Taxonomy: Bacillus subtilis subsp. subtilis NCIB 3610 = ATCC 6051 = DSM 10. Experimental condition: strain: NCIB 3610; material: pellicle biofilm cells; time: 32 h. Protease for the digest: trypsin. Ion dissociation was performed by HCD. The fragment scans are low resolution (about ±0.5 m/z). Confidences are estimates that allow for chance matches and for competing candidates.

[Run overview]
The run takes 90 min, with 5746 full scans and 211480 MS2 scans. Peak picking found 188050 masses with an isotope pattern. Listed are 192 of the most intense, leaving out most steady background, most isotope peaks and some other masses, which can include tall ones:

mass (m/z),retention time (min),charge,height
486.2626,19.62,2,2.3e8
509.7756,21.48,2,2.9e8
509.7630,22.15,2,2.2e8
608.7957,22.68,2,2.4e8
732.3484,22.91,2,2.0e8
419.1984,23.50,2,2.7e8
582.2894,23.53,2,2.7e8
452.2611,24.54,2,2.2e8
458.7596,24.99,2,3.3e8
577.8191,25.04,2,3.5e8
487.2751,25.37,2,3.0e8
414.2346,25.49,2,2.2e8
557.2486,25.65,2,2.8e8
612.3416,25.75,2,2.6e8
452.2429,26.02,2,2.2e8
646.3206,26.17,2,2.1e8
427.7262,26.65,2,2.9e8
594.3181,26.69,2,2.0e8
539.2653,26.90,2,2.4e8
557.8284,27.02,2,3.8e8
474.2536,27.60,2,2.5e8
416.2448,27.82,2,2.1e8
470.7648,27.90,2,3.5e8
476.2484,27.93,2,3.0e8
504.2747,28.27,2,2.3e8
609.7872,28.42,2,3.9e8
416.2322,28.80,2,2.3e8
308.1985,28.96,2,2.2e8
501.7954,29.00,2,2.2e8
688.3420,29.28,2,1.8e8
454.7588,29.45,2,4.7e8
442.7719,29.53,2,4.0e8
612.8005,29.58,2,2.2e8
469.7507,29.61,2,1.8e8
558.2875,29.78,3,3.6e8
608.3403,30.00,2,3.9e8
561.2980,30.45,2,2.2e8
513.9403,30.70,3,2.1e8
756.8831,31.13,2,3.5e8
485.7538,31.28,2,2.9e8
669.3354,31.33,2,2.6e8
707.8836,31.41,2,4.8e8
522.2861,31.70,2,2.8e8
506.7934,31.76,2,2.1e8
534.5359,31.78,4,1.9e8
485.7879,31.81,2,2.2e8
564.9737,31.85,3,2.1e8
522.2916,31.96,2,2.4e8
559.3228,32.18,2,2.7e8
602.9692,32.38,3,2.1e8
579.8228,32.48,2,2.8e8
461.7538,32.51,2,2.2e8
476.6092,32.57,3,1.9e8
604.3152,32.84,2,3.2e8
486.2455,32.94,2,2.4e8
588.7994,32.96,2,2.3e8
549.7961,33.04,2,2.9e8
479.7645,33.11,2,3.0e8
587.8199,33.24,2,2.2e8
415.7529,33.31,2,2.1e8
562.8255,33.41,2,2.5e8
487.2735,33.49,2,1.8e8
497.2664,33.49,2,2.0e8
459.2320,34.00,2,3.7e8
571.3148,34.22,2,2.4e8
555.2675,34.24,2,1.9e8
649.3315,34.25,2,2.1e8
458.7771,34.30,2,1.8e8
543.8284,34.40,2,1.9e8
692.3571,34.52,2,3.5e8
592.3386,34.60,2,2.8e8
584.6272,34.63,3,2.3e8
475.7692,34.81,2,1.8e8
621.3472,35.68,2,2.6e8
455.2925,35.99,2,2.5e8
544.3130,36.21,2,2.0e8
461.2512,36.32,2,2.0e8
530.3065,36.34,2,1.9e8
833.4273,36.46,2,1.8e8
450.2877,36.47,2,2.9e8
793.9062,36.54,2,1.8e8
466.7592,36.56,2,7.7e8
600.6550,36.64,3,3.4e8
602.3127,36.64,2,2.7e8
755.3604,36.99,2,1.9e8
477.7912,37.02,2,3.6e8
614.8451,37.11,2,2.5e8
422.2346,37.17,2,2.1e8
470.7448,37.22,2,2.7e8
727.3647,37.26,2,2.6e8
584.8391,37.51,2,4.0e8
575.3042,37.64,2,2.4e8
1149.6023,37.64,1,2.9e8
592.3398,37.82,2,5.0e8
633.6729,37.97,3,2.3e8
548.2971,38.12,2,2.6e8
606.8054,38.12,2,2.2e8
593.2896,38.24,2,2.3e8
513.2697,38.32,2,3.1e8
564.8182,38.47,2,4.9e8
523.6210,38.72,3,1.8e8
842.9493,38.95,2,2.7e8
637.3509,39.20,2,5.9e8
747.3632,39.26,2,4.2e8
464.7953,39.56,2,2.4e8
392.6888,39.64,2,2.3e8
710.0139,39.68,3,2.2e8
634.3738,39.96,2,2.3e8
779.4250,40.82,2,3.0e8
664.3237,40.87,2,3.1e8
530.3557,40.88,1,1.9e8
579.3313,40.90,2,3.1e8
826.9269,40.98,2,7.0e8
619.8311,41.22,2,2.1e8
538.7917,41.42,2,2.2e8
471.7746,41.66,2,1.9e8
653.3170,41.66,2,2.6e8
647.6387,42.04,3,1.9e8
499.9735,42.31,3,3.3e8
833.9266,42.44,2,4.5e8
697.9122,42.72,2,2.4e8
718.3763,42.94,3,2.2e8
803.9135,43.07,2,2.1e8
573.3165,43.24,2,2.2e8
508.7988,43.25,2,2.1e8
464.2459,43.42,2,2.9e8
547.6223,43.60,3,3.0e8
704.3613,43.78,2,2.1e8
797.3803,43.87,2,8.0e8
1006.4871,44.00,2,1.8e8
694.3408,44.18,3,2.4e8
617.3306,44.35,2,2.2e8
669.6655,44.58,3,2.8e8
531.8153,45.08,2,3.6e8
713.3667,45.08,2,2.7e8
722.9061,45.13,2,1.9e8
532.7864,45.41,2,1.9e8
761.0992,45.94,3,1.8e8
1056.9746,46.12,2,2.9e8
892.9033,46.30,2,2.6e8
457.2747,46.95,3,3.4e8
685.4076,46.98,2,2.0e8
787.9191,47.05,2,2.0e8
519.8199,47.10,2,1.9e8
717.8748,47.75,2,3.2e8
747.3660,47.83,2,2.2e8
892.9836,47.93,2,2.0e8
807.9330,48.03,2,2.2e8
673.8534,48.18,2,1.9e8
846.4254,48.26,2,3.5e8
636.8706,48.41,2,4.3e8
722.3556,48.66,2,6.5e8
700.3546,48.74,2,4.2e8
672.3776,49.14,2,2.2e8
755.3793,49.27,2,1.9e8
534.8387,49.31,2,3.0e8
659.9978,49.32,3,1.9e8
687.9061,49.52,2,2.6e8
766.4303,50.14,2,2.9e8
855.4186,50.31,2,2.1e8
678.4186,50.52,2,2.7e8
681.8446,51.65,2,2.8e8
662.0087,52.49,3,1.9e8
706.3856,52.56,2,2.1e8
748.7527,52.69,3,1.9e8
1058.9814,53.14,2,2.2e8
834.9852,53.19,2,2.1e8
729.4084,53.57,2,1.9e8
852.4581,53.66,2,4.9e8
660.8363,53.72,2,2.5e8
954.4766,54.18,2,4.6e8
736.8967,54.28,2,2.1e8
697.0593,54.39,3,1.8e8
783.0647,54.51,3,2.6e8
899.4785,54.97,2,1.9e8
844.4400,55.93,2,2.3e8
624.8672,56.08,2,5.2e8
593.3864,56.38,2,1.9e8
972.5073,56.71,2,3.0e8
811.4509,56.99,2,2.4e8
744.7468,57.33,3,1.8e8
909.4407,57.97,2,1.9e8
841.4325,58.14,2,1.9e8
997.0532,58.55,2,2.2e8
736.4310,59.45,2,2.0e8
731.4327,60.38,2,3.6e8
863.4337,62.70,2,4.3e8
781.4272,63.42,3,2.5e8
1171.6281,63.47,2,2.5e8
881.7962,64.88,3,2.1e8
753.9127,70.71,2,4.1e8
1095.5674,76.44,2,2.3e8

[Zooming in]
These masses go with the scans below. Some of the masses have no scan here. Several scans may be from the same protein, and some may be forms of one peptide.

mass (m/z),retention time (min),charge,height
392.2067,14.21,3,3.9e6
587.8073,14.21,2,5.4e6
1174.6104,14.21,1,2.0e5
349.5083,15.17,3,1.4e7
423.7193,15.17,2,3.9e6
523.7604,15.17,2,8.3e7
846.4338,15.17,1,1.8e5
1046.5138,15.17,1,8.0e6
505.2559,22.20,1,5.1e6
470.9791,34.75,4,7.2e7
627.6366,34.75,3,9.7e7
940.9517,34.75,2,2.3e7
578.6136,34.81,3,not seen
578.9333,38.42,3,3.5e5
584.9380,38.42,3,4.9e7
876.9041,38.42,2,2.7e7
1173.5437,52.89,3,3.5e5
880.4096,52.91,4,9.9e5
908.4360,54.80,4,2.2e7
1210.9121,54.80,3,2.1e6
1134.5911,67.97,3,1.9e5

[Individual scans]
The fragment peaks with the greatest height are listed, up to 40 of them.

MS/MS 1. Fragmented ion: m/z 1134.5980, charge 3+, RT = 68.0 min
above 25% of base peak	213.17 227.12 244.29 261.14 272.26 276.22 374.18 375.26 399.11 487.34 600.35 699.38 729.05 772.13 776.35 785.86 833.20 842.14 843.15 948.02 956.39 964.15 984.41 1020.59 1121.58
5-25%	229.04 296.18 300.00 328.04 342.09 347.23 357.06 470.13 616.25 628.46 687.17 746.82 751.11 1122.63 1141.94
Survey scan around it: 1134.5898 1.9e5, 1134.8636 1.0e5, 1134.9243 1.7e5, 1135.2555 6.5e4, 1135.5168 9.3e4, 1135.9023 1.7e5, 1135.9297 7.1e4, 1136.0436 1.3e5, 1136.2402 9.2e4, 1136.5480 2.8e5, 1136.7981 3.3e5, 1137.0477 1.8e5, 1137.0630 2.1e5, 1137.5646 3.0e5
Ion assignments:
m/z 261.14: y2
m/z 374.18: y3
m/z 487.34: y4
m/z 244.29: y4^2+
m/z 600.35: y5
m/z 699.38: y6
m/z 1121.58: y9
m/z 746.82: y12^2+
m/z 729.05: b13^2+
m/z 785.86: b14^2+
m/z 842.14: b15^2+
m/z 956.39: b17^2+
m/z 296.18: b3-H2O
m/z 776.35: b14-H2O^2+
m/z 1122.63: y9 isotope
Plausible peptides:
1) EALGEKDEREIADLLIDQIEFC[Carbamidomethyl]DVLILNK	high, 90%

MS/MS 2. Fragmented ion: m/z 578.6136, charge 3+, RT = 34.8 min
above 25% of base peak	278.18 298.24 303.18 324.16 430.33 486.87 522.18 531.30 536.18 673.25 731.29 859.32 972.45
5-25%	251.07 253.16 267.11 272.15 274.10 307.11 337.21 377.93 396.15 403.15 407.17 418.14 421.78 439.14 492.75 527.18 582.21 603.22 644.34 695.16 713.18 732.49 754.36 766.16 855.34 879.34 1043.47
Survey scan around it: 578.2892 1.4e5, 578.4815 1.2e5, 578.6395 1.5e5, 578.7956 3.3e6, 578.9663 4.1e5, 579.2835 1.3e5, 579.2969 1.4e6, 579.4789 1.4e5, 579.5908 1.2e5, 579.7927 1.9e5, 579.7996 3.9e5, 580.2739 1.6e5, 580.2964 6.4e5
Ion assignments:
m/z 303.18: y2
m/z 418.14: y3
m/z 531.30: y4
m/z 644.34: y5
m/z 731.29: y6
m/z 324.16: b2
m/z 439.14: b3
m/z 421.78: y7-H2O^2+
m/z 713.18: b5-NH3
Plausible peptides:
1) WHDYQSGESLLDRK	very high, 99%

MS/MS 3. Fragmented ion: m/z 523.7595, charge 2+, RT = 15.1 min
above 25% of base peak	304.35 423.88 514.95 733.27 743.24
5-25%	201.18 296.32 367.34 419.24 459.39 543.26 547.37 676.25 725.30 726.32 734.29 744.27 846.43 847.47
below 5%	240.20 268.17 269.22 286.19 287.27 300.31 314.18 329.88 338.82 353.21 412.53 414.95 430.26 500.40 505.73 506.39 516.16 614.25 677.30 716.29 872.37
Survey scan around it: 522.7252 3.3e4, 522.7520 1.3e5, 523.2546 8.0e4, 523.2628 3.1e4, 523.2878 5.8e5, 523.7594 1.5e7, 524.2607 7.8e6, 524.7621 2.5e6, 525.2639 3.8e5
Ion assignments:
m/z 304.35: y2
m/z 419.24: y3
m/z 547.37: y4
m/z 676.25: y5
m/z 733.27: y6
m/z 367.34: y6^2+
m/z 846.43: y7
m/z 423.88: y7^2+
m/z 459.39: y8^2+
m/z 201.18: b2
m/z 314.18: b3
m/z 500.40: b5
m/z 743.24: b7
m/z 872.37: b8
m/z 287.27: y2-NH3
m/z 716.29: y6-NH3
m/z 296.32: b3-H2O
m/z 353.21: b4-H2O
m/z 725.30: b7-H2O
m/z 514.95: parent-H2O^2+
m/z 677.30: y5 isotope
m/z 734.29: y6 isotope
m/z 744.27: b7 isotope
m/z 847.47: y7 isotope
Plausible peptides:
1) EALGEKDER	very high, 99%

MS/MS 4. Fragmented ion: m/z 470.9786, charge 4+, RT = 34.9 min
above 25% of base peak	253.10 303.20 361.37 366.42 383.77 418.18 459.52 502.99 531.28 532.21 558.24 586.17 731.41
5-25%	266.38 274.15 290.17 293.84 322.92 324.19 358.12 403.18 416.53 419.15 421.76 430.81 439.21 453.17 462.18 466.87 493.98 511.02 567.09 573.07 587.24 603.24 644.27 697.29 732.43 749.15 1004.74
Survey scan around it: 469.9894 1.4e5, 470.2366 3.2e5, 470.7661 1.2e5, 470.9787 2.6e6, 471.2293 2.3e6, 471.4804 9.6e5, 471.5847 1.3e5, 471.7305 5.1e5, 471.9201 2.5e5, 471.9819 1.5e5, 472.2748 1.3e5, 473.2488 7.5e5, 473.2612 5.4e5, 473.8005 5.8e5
Against scan 2, the neutral mass is about 147.07 Da heavier. Recurring here: that scan's y2, y3, y4, y5 and y6. Shifted by that mass: that scan's b3 to 586.17 (b4 here).
Ion assignments:
m/z 303.20: y2
m/z 418.18: y3
m/z 531.28: y4
m/z 266.38: y4^2+
m/z 644.27: y5
m/z 322.92: y5^2+
m/z 731.41: y6
m/z 366.42: y6^2+
m/z 430.81: y7^2+
m/z 459.52: y8^2+
m/z 502.99: y9^2+
m/z 586.17: b4
m/z 293.84: b4^2+
m/z 749.15: b5
m/z 439.21: b6^2+
m/z 421.76: y7-H2O^2+
m/z 453.17: b3-H2O
m/z 419.15: y3 isotope
m/z 532.21: y4 isotope
m/z 587.24: b4 isotope
Plausible peptides:
1) FWHDYQSGESLLDRK	very high, 99%

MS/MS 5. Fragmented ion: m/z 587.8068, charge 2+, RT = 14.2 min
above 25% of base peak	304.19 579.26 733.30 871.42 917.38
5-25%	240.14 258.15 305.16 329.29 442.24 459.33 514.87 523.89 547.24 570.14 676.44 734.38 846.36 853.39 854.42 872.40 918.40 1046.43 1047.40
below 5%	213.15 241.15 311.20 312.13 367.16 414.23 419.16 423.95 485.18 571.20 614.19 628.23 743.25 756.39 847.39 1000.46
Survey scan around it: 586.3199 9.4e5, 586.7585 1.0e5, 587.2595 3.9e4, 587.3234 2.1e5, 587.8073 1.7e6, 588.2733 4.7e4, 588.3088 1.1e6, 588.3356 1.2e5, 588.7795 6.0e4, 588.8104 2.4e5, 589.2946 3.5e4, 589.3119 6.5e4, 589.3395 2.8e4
Against scan 3, the neutral mass is about 128.09 Da heavier. The peaks in common include that scan's y2, y3, y4, y5, y6, y6^2+, y7 and y8^2+. Shifted by that mass: scan 3's b2 to 329.29 (b3 here), b3 to 442.24 (b4 here), b5 to 628.23 (b6 here), b7 to 871.42 (b8 here), b8 to 1000.46 (b9 here).
Ion assignments:
m/z 304.19: y2
m/z 419.16: y3
m/z 547.24: y4
m/z 676.44: y5
m/z 733.30: y6
m/z 367.16: y6^2+
m/z 846.36: y7
m/z 917.38: y8
m/z 459.33: y8^2+
m/z 1046.43: y9
m/z 523.89: y9^2+
m/z 258.15: b2
m/z 329.29: b3
m/z 442.24: b4
m/z 628.23: b6
m/z 756.39: b7
m/z 871.42: b8
m/z 1000.46: b9
m/z 240.14: b2-H2O
m/z 311.20: b3-H2O
m/z 853.39: b8-H2O
m/z 414.23: a4
m/z 579.26: parent-H2O^2+
m/z 734.38: y6 isotope
m/z 847.39: y7 isotope
m/z 872.40: b8 isotope
m/z 918.40: y8 isotope
m/z 1047.40: y9 isotope
Plausible peptides:
1) KEALGEKDER	very high, 99%

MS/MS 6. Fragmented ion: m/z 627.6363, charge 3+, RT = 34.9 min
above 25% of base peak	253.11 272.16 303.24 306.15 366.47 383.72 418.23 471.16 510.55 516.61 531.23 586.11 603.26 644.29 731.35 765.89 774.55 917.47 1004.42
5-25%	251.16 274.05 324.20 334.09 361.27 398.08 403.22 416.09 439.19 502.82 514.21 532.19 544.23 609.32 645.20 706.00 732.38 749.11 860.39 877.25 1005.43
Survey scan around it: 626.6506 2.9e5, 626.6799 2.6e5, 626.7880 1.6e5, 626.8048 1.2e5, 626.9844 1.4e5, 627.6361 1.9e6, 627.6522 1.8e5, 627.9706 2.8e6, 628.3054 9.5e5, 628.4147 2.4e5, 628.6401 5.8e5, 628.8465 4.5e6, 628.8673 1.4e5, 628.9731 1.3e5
The same neutral mass as scan 4, in a different charge state and at about the same time. The peaks in common include that scan's b5, b6^2+, y2, y3, y4, y5, y6 and y9^2+.
Ion assignments:
m/z 303.24: y2
m/z 418.23: y3
m/z 531.23: y4
m/z 644.29: y5
m/z 731.35: y6
m/z 860.39: y7
m/z 917.47: y8
m/z 1004.42: y9
m/z 502.82: y9^2+
m/z 706.00: y12^2+
m/z 774.55: y13^2+
m/z 516.61: y13^3+
m/z 334.09: b2
m/z 471.16: b3
m/z 586.11: b4
m/z 749.11: b5
m/z 877.25: b6
m/z 439.19: b6^2+
m/z 514.21: y4-NH3
m/z 306.15: a2
m/z 532.19: y4 isotope
m/z 645.20: y5 isotope
m/z 1005.43: y9 isotope
Plausible peptides:
1) FWHDYQSGESLLDRK	very high, 99%

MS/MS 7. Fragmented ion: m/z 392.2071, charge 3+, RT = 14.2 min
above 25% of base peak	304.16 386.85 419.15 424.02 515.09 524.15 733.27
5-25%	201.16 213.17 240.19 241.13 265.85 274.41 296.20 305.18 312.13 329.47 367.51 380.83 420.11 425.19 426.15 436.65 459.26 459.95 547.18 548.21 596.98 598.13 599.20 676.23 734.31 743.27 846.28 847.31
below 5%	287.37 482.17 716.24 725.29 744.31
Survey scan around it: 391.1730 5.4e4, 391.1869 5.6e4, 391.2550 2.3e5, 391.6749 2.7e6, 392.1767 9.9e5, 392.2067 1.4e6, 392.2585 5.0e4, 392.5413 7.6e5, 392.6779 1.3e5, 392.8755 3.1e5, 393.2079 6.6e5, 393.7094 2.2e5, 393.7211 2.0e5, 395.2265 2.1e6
The same neutral mass as scan 5, at another charge and at about the same time. Recurring here: that scan's y3, y4, y5, y6, y6^2+, y7, y8^2+ and y9^2+.
Ion assignments:
m/z 304.16: y2
m/z 419.15: y3
m/z 547.18: y4
m/z 274.41: y4^2+
m/z 676.23: y5
m/z 733.27: y6
m/z 367.51: y6^2+
m/z 846.28: y7
m/z 424.02: y7^2+
m/z 459.26: y8^2+
m/z 524.15: y9^2+
m/z 716.24: y6-NH3
m/z 240.19: b2-H2O
m/z 312.13: b3-NH3
m/z 482.17: b5-NH3
m/z 241.13: b2-NH3 or b5-H2O^2+
m/z 420.11: y3 isotope
m/z 734.31: y6 isotope
Plausible peptides:
1) KEALGEKDER	very high, 99%

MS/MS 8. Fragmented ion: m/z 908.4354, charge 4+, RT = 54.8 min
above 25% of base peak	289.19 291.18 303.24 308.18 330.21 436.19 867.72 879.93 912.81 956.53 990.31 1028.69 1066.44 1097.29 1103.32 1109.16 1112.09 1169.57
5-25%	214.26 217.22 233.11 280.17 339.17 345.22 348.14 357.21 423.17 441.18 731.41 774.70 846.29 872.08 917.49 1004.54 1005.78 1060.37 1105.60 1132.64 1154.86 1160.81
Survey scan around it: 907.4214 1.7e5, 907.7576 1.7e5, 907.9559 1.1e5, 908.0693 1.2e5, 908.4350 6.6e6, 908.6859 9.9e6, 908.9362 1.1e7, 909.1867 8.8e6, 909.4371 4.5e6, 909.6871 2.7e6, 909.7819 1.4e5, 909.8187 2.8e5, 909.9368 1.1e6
Compared with scan 6, the neutral mass is about 1749.83 Da heavier. The peaks in common include scan 6's y2, y6, y8 and y9.
Ion assignments:
m/z 303.24: y2
m/z 731.41: y6
m/z 917.49: y8
m/z 1004.54: y9
m/z 1132.64: y10
m/z 912.81: y23^3+
m/z 956.53: y24^3+
m/z 308.18: b2
m/z 436.19: b3
m/z 280.17: a2
m/z 867.72: y14^2+ or b15-NH3^2+
Plausible peptides:
1) FC[Carbamidomethyl]QLDTMVTVVDANRFWHDYQSGESLLDRK	high, 90%

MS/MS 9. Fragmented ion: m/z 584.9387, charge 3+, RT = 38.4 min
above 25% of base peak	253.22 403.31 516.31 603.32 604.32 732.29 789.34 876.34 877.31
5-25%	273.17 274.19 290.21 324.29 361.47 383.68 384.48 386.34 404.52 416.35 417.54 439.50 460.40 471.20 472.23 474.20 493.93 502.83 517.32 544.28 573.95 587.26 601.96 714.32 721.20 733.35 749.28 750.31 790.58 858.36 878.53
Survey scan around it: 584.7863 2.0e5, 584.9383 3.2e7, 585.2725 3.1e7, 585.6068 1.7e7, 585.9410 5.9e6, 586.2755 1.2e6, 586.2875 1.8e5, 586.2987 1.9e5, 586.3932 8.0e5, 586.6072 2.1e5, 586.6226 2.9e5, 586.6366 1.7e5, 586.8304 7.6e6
Against scan 4, the neutral mass is about 128.09 Da lighter. The peaks in common include scan 4's b5. Moved by the same mass: scan 4's y3 to 290.21 (y2 here), y4 to 403.31 (y3 here), y5 to 516.31 (y4 here), y6 to 603.32 (y5 here).
Ion assignments:
m/z 290.21: y2
m/z 403.31: y3
m/z 516.31: y4
m/z 603.32: y5
m/z 789.34: y7
m/z 876.34: y8
m/z 471.20: b3
m/z 749.28: b5
m/z 877.31: b6
m/z 714.32: y6-H2O
m/z 493.93: y9-H2O^2+
m/z 721.20: a5
m/z 732.29: y6 or b12^2+
m/z 472.23: b3 isotope
m/z 517.32: y4 isotope
m/z 604.32: y5 isotope
m/z 750.31: b5 isotope
Plausible peptides:
1) FWHDYQSGESLLDR	very high, 99%

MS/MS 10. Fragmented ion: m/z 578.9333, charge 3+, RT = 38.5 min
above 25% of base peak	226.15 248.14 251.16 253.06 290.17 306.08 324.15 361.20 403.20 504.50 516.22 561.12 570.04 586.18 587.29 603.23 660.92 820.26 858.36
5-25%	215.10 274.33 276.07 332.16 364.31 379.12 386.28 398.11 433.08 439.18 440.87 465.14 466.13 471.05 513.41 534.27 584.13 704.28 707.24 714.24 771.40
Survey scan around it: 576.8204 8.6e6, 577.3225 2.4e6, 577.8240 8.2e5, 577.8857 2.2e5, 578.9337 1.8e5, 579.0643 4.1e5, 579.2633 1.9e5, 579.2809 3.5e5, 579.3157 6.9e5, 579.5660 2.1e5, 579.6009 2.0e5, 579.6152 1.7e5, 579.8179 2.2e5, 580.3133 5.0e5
Against scan 9, the neutral mass is about 18.02 Da lighter. Recurring here: that scan's b3, y2, y3, y4 and y5. Moved by the same mass: that scan's y7 to 771.40, y8 to 858.36.
Ion assignments:
m/z 290.17: y2
m/z 403.20: y3
m/z 516.22: y4
m/z 603.23: y5
m/z 714.24: y6
m/z 771.40: y7
m/z 386.28: y7^2+
m/z 858.36: y8
m/z 471.05: b3
m/z 586.18: b4
m/z 439.18: b6^2+
m/z 306.08: a2
Plausible peptides:
1) FWHDYQSGE[Dehydrated]SLLDR	moderate, 80%
2) another sequence or form	very low, 20%

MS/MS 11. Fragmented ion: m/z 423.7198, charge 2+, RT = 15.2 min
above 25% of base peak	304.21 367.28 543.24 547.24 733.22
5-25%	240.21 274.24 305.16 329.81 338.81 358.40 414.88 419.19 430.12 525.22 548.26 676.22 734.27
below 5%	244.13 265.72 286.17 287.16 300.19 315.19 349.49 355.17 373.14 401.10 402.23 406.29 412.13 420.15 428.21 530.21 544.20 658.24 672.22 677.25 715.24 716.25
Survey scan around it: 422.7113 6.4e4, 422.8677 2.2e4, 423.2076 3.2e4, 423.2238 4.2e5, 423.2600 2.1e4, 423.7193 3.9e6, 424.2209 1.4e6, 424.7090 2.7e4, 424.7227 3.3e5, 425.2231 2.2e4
Against scan 3, this peptide measures about 200.08 Da lighter. The two peak together, so the shorter may have broken off the longer in the ion source. The peaks in common include scan 3's y2, y3, y4, y5, y6 and y6^2+. Moved by the same mass: scan 3's b5 to 300.19 (b3 here), b7 to 543.24 (b5 here), b8 to 672.22 (b6 here).
Ion assignments:
m/z 304.21: y2
m/z 419.19: y3
m/z 547.24: y4
m/z 274.24: y4^2+
m/z 676.22: y5
m/z 338.81: y5^2+
m/z 733.22: y6
m/z 367.28: y6^2+
m/z 300.19: b3
m/z 428.21: b4
m/z 543.24: b5
m/z 672.22: b6
m/z 286.17: y2-H2O
m/z 287.16: y2-NH3
m/z 530.21: y4-NH3
m/z 658.24: y5-H2O
m/z 329.81: y5-H2O^2+
m/z 715.24: y6-H2O
m/z 716.25: y6-NH3
m/z 525.22: b5-H2O
m/z 414.88: parent-H2O^2+
m/z 420.15: y3 isotope
m/z 544.20: b5 isotope
m/z 548.26: y4 isotope
m/z 677.25: y5 isotope
m/z 734.27: y6 isotope
Plausible peptides:
1) LGEKDER	very high, 99%

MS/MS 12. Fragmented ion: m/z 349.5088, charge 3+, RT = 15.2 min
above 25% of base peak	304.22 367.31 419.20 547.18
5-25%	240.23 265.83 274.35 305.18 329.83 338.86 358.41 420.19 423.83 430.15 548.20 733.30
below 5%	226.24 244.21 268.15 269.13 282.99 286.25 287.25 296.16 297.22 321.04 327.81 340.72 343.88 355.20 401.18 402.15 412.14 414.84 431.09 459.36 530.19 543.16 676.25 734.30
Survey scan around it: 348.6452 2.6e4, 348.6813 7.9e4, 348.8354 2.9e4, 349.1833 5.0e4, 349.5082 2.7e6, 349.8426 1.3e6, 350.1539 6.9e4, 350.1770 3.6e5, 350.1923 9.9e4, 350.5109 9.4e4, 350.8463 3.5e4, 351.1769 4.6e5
The same neutral mass as scan 3, in a different charge state and at about the same time. Shared peaks include that scan's y2, y3, y4, y5, y6, y6^2+, y7^2+ and y8^2+.
Ion assignments:
m/z 304.22: y2
m/z 419.20: y3
m/z 547.18: y4
m/z 274.35: y4^2+
m/z 676.25: y5
m/z 338.86: y5^2+
m/z 733.30: y6
m/z 367.31: y6^2+
m/z 423.83: y7^2+
m/z 459.36: y8^2+
m/z 530.19: y4-NH3
m/z 329.83: y5-H2O^2+
m/z 296.16: b3-H2O
m/z 420.19: y3 isotope
m/z 548.20: y4 isotope
m/z 734.30: y6 isotope
Plausible peptides:
1) EALGEKDER	very high, 99%

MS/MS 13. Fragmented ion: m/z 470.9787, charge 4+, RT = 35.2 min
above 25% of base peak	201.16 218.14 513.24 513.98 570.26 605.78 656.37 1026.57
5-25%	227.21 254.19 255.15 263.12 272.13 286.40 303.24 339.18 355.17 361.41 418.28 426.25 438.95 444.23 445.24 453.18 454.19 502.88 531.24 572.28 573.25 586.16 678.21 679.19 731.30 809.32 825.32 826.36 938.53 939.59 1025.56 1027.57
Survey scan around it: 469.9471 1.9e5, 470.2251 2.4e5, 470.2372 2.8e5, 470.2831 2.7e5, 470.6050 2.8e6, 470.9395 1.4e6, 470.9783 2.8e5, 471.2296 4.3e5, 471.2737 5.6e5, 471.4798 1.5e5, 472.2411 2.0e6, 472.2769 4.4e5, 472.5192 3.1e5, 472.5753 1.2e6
The same precursor as scan 4 and at about the same time. Recurring here: that scan's b4, y2, y3 and y4.
Ion assignments:
m/z 303.24: y2
m/z 418.28: y3
m/z 531.24: y4
m/z 586.16: b4
m/z 453.18: b3-H2O
m/z 227.21: b3-H2O^2+
m/z 731.30: y6 or b5-H2O
Plausible peptides:
1) FWHDYQSGESLLDRK	high, 90%

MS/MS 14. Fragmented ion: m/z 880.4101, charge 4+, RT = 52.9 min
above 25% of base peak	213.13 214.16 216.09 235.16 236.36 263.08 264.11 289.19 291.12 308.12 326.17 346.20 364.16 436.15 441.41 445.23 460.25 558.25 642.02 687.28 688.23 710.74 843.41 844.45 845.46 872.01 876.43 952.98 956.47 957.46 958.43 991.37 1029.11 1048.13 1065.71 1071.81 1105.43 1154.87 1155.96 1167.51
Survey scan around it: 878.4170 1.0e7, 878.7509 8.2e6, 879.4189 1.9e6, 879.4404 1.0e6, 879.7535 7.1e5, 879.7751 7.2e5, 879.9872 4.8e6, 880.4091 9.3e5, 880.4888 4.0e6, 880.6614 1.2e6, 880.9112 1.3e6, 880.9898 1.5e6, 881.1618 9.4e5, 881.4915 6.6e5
Ion assignments:
m/z 876.43: y8
m/z 1167.51: y10
m/z 642.02: y11^2+
m/z 710.74: y12^2+
m/z 1105.43: y18^2+
m/z 1154.87: y19^2+
m/z 308.12: b2
m/z 436.15: b3
m/z 957.46: b16^2+
m/z 291.12: b2-NH3
Plausible peptides:
1) FC[Carbamidomethyl]QLDTM[Oxidation]VTVVDANRFWHDYQSGESLLDR	high, 90%

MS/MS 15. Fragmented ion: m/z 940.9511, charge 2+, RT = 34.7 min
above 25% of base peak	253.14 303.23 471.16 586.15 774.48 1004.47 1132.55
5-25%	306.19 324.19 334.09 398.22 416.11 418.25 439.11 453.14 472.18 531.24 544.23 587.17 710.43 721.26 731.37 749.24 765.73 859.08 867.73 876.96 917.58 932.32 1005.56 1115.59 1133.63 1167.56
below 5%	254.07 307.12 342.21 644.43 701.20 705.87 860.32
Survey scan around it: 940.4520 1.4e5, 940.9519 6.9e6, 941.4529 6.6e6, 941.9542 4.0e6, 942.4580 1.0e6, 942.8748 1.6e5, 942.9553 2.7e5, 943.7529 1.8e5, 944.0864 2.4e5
Same neutral mass as scan 6, at another charge and at about the same time. Shared peaks include that scan's y3, y4, y5, y6, y8, y9, y12^2+ and y13^2+.
Ion assignments:
m/z 303.23: y2
m/z 418.25: y3
m/z 531.24: y4
m/z 644.43: y5
m/z 731.37: y6
m/z 917.58: y8
m/z 1004.47: y9
m/z 1132.55: y10
m/z 705.87: y12^2+
m/z 774.48: y13^2+
m/z 334.09: b2
m/z 471.16: b3
m/z 586.15: b4
m/z 749.24: b5
m/z 1115.59: y10-NH3
m/z 453.14: b3-H2O
m/z 306.19: a2
m/z 721.26: a5
m/z 867.73: y14^2+ or b14^2+
m/z 472.18: b3 isotope
m/z 587.17: b4 isotope
m/z 1005.56: y9 isotope
m/z 1133.63: y10 isotope
Plausible peptides:
1) FWHDYQSGESLLDRK	very high, 99%

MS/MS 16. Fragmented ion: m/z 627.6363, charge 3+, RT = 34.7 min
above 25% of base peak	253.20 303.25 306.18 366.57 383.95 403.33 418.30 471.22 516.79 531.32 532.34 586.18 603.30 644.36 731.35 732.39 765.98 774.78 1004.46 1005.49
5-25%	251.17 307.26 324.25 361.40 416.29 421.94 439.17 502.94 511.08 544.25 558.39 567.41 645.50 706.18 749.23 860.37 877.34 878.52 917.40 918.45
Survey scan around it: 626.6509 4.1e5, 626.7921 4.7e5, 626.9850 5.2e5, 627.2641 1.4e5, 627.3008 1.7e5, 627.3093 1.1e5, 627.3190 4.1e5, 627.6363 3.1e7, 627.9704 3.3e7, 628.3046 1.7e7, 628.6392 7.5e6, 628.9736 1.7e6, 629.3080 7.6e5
The same precursor as scan 6 and at about the same time. Recurring here: scan 6's y6, y7, y8, y9, y9^2+, y12^2+, y13^2+ and y13^3+.
Ion assignments:
m/z 303.25: y2
m/z 418.30: y3
m/z 531.32: y4
m/z 644.36: y5
m/z 731.35: y6
m/z 860.37: y7
m/z 917.40: y8
m/z 1004.46: y9
m/z 502.94: y9^2+
m/z 706.18: y12^2+
m/z 774.78: y13^2+
m/z 516.79: y13^3+
m/z 471.22: b3
m/z 586.18: b4
m/z 749.23: b5
m/z 877.34: b6
m/z 439.17: b6^2+
m/z 421.94: y7-H2O^2+
m/z 306.18: a2
m/z 532.34: y4 isotope
m/z 645.50: y5 isotope
m/z 878.52: b6 isotope
m/z 918.45: y8 isotope
m/z 1005.49: y9 isotope
Plausible peptides:
1) FWHDYQSGESLLDRK	very high, 99%

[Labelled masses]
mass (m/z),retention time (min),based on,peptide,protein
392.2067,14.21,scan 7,KEALGEKDER,yciC
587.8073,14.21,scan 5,KEALGEKDER,yciC
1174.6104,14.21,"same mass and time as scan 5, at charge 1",KEALGEKDER,yciC
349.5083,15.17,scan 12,EALGEKDER,yciC
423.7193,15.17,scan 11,LGEKDER,yciC
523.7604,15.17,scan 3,EALGEKDER,yciC
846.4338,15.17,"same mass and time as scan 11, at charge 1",LGEKDER,yciC
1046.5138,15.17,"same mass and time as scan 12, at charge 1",EALGEKDER,yciC
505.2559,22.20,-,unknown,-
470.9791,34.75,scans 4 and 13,FWHDYQSGESLLDRK,yciC
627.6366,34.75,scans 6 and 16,FWHDYQSGESLLDRK,yciC
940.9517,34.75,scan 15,FWHDYQSGESLLDRK,yciC
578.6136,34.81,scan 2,WHDYQSGESLLDRK,yciC
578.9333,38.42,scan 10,FWHDYQSGE[Dehydrated]SLLDR (uncertain),"yciC, if the peptide is right"
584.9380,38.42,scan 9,FWHDYQSGESLLDR,yciC
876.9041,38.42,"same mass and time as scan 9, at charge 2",FWHDYQSGESLLDR,yciC
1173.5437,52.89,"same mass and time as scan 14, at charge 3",FC[Carbamidomethyl]QLDTM[Oxidation]VTVVDANRFWHDYQSGESLLDR,yciC
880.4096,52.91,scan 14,FC[Carbamidomethyl]QLDTM[Oxidation]VTVVDANRFWHDYQSGESLLDR,yciC
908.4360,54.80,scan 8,FC[Carbamidomethyl]QLDTMVTVVDANRFWHDYQSGESLLDRK,yciC
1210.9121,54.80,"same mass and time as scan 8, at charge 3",FC[Carbamidomethyl]QLDTMVTVVDANRFWHDYQSGESLLDRK,yciC
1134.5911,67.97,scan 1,EALGEKDEREIADLLIDQIEFC[Carbamidomethyl]DVLILNK,yciC

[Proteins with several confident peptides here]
- Scans 1, 2, 3, 4, 5, 6, 7, 8, 9, 11, 12, 13, 14, 15 and 16: 9 peptides of Zinc chaperone YciC (yciC, P94400). These scans cover residues 126-184 of its 397 residues. Scan 10 may belong here too.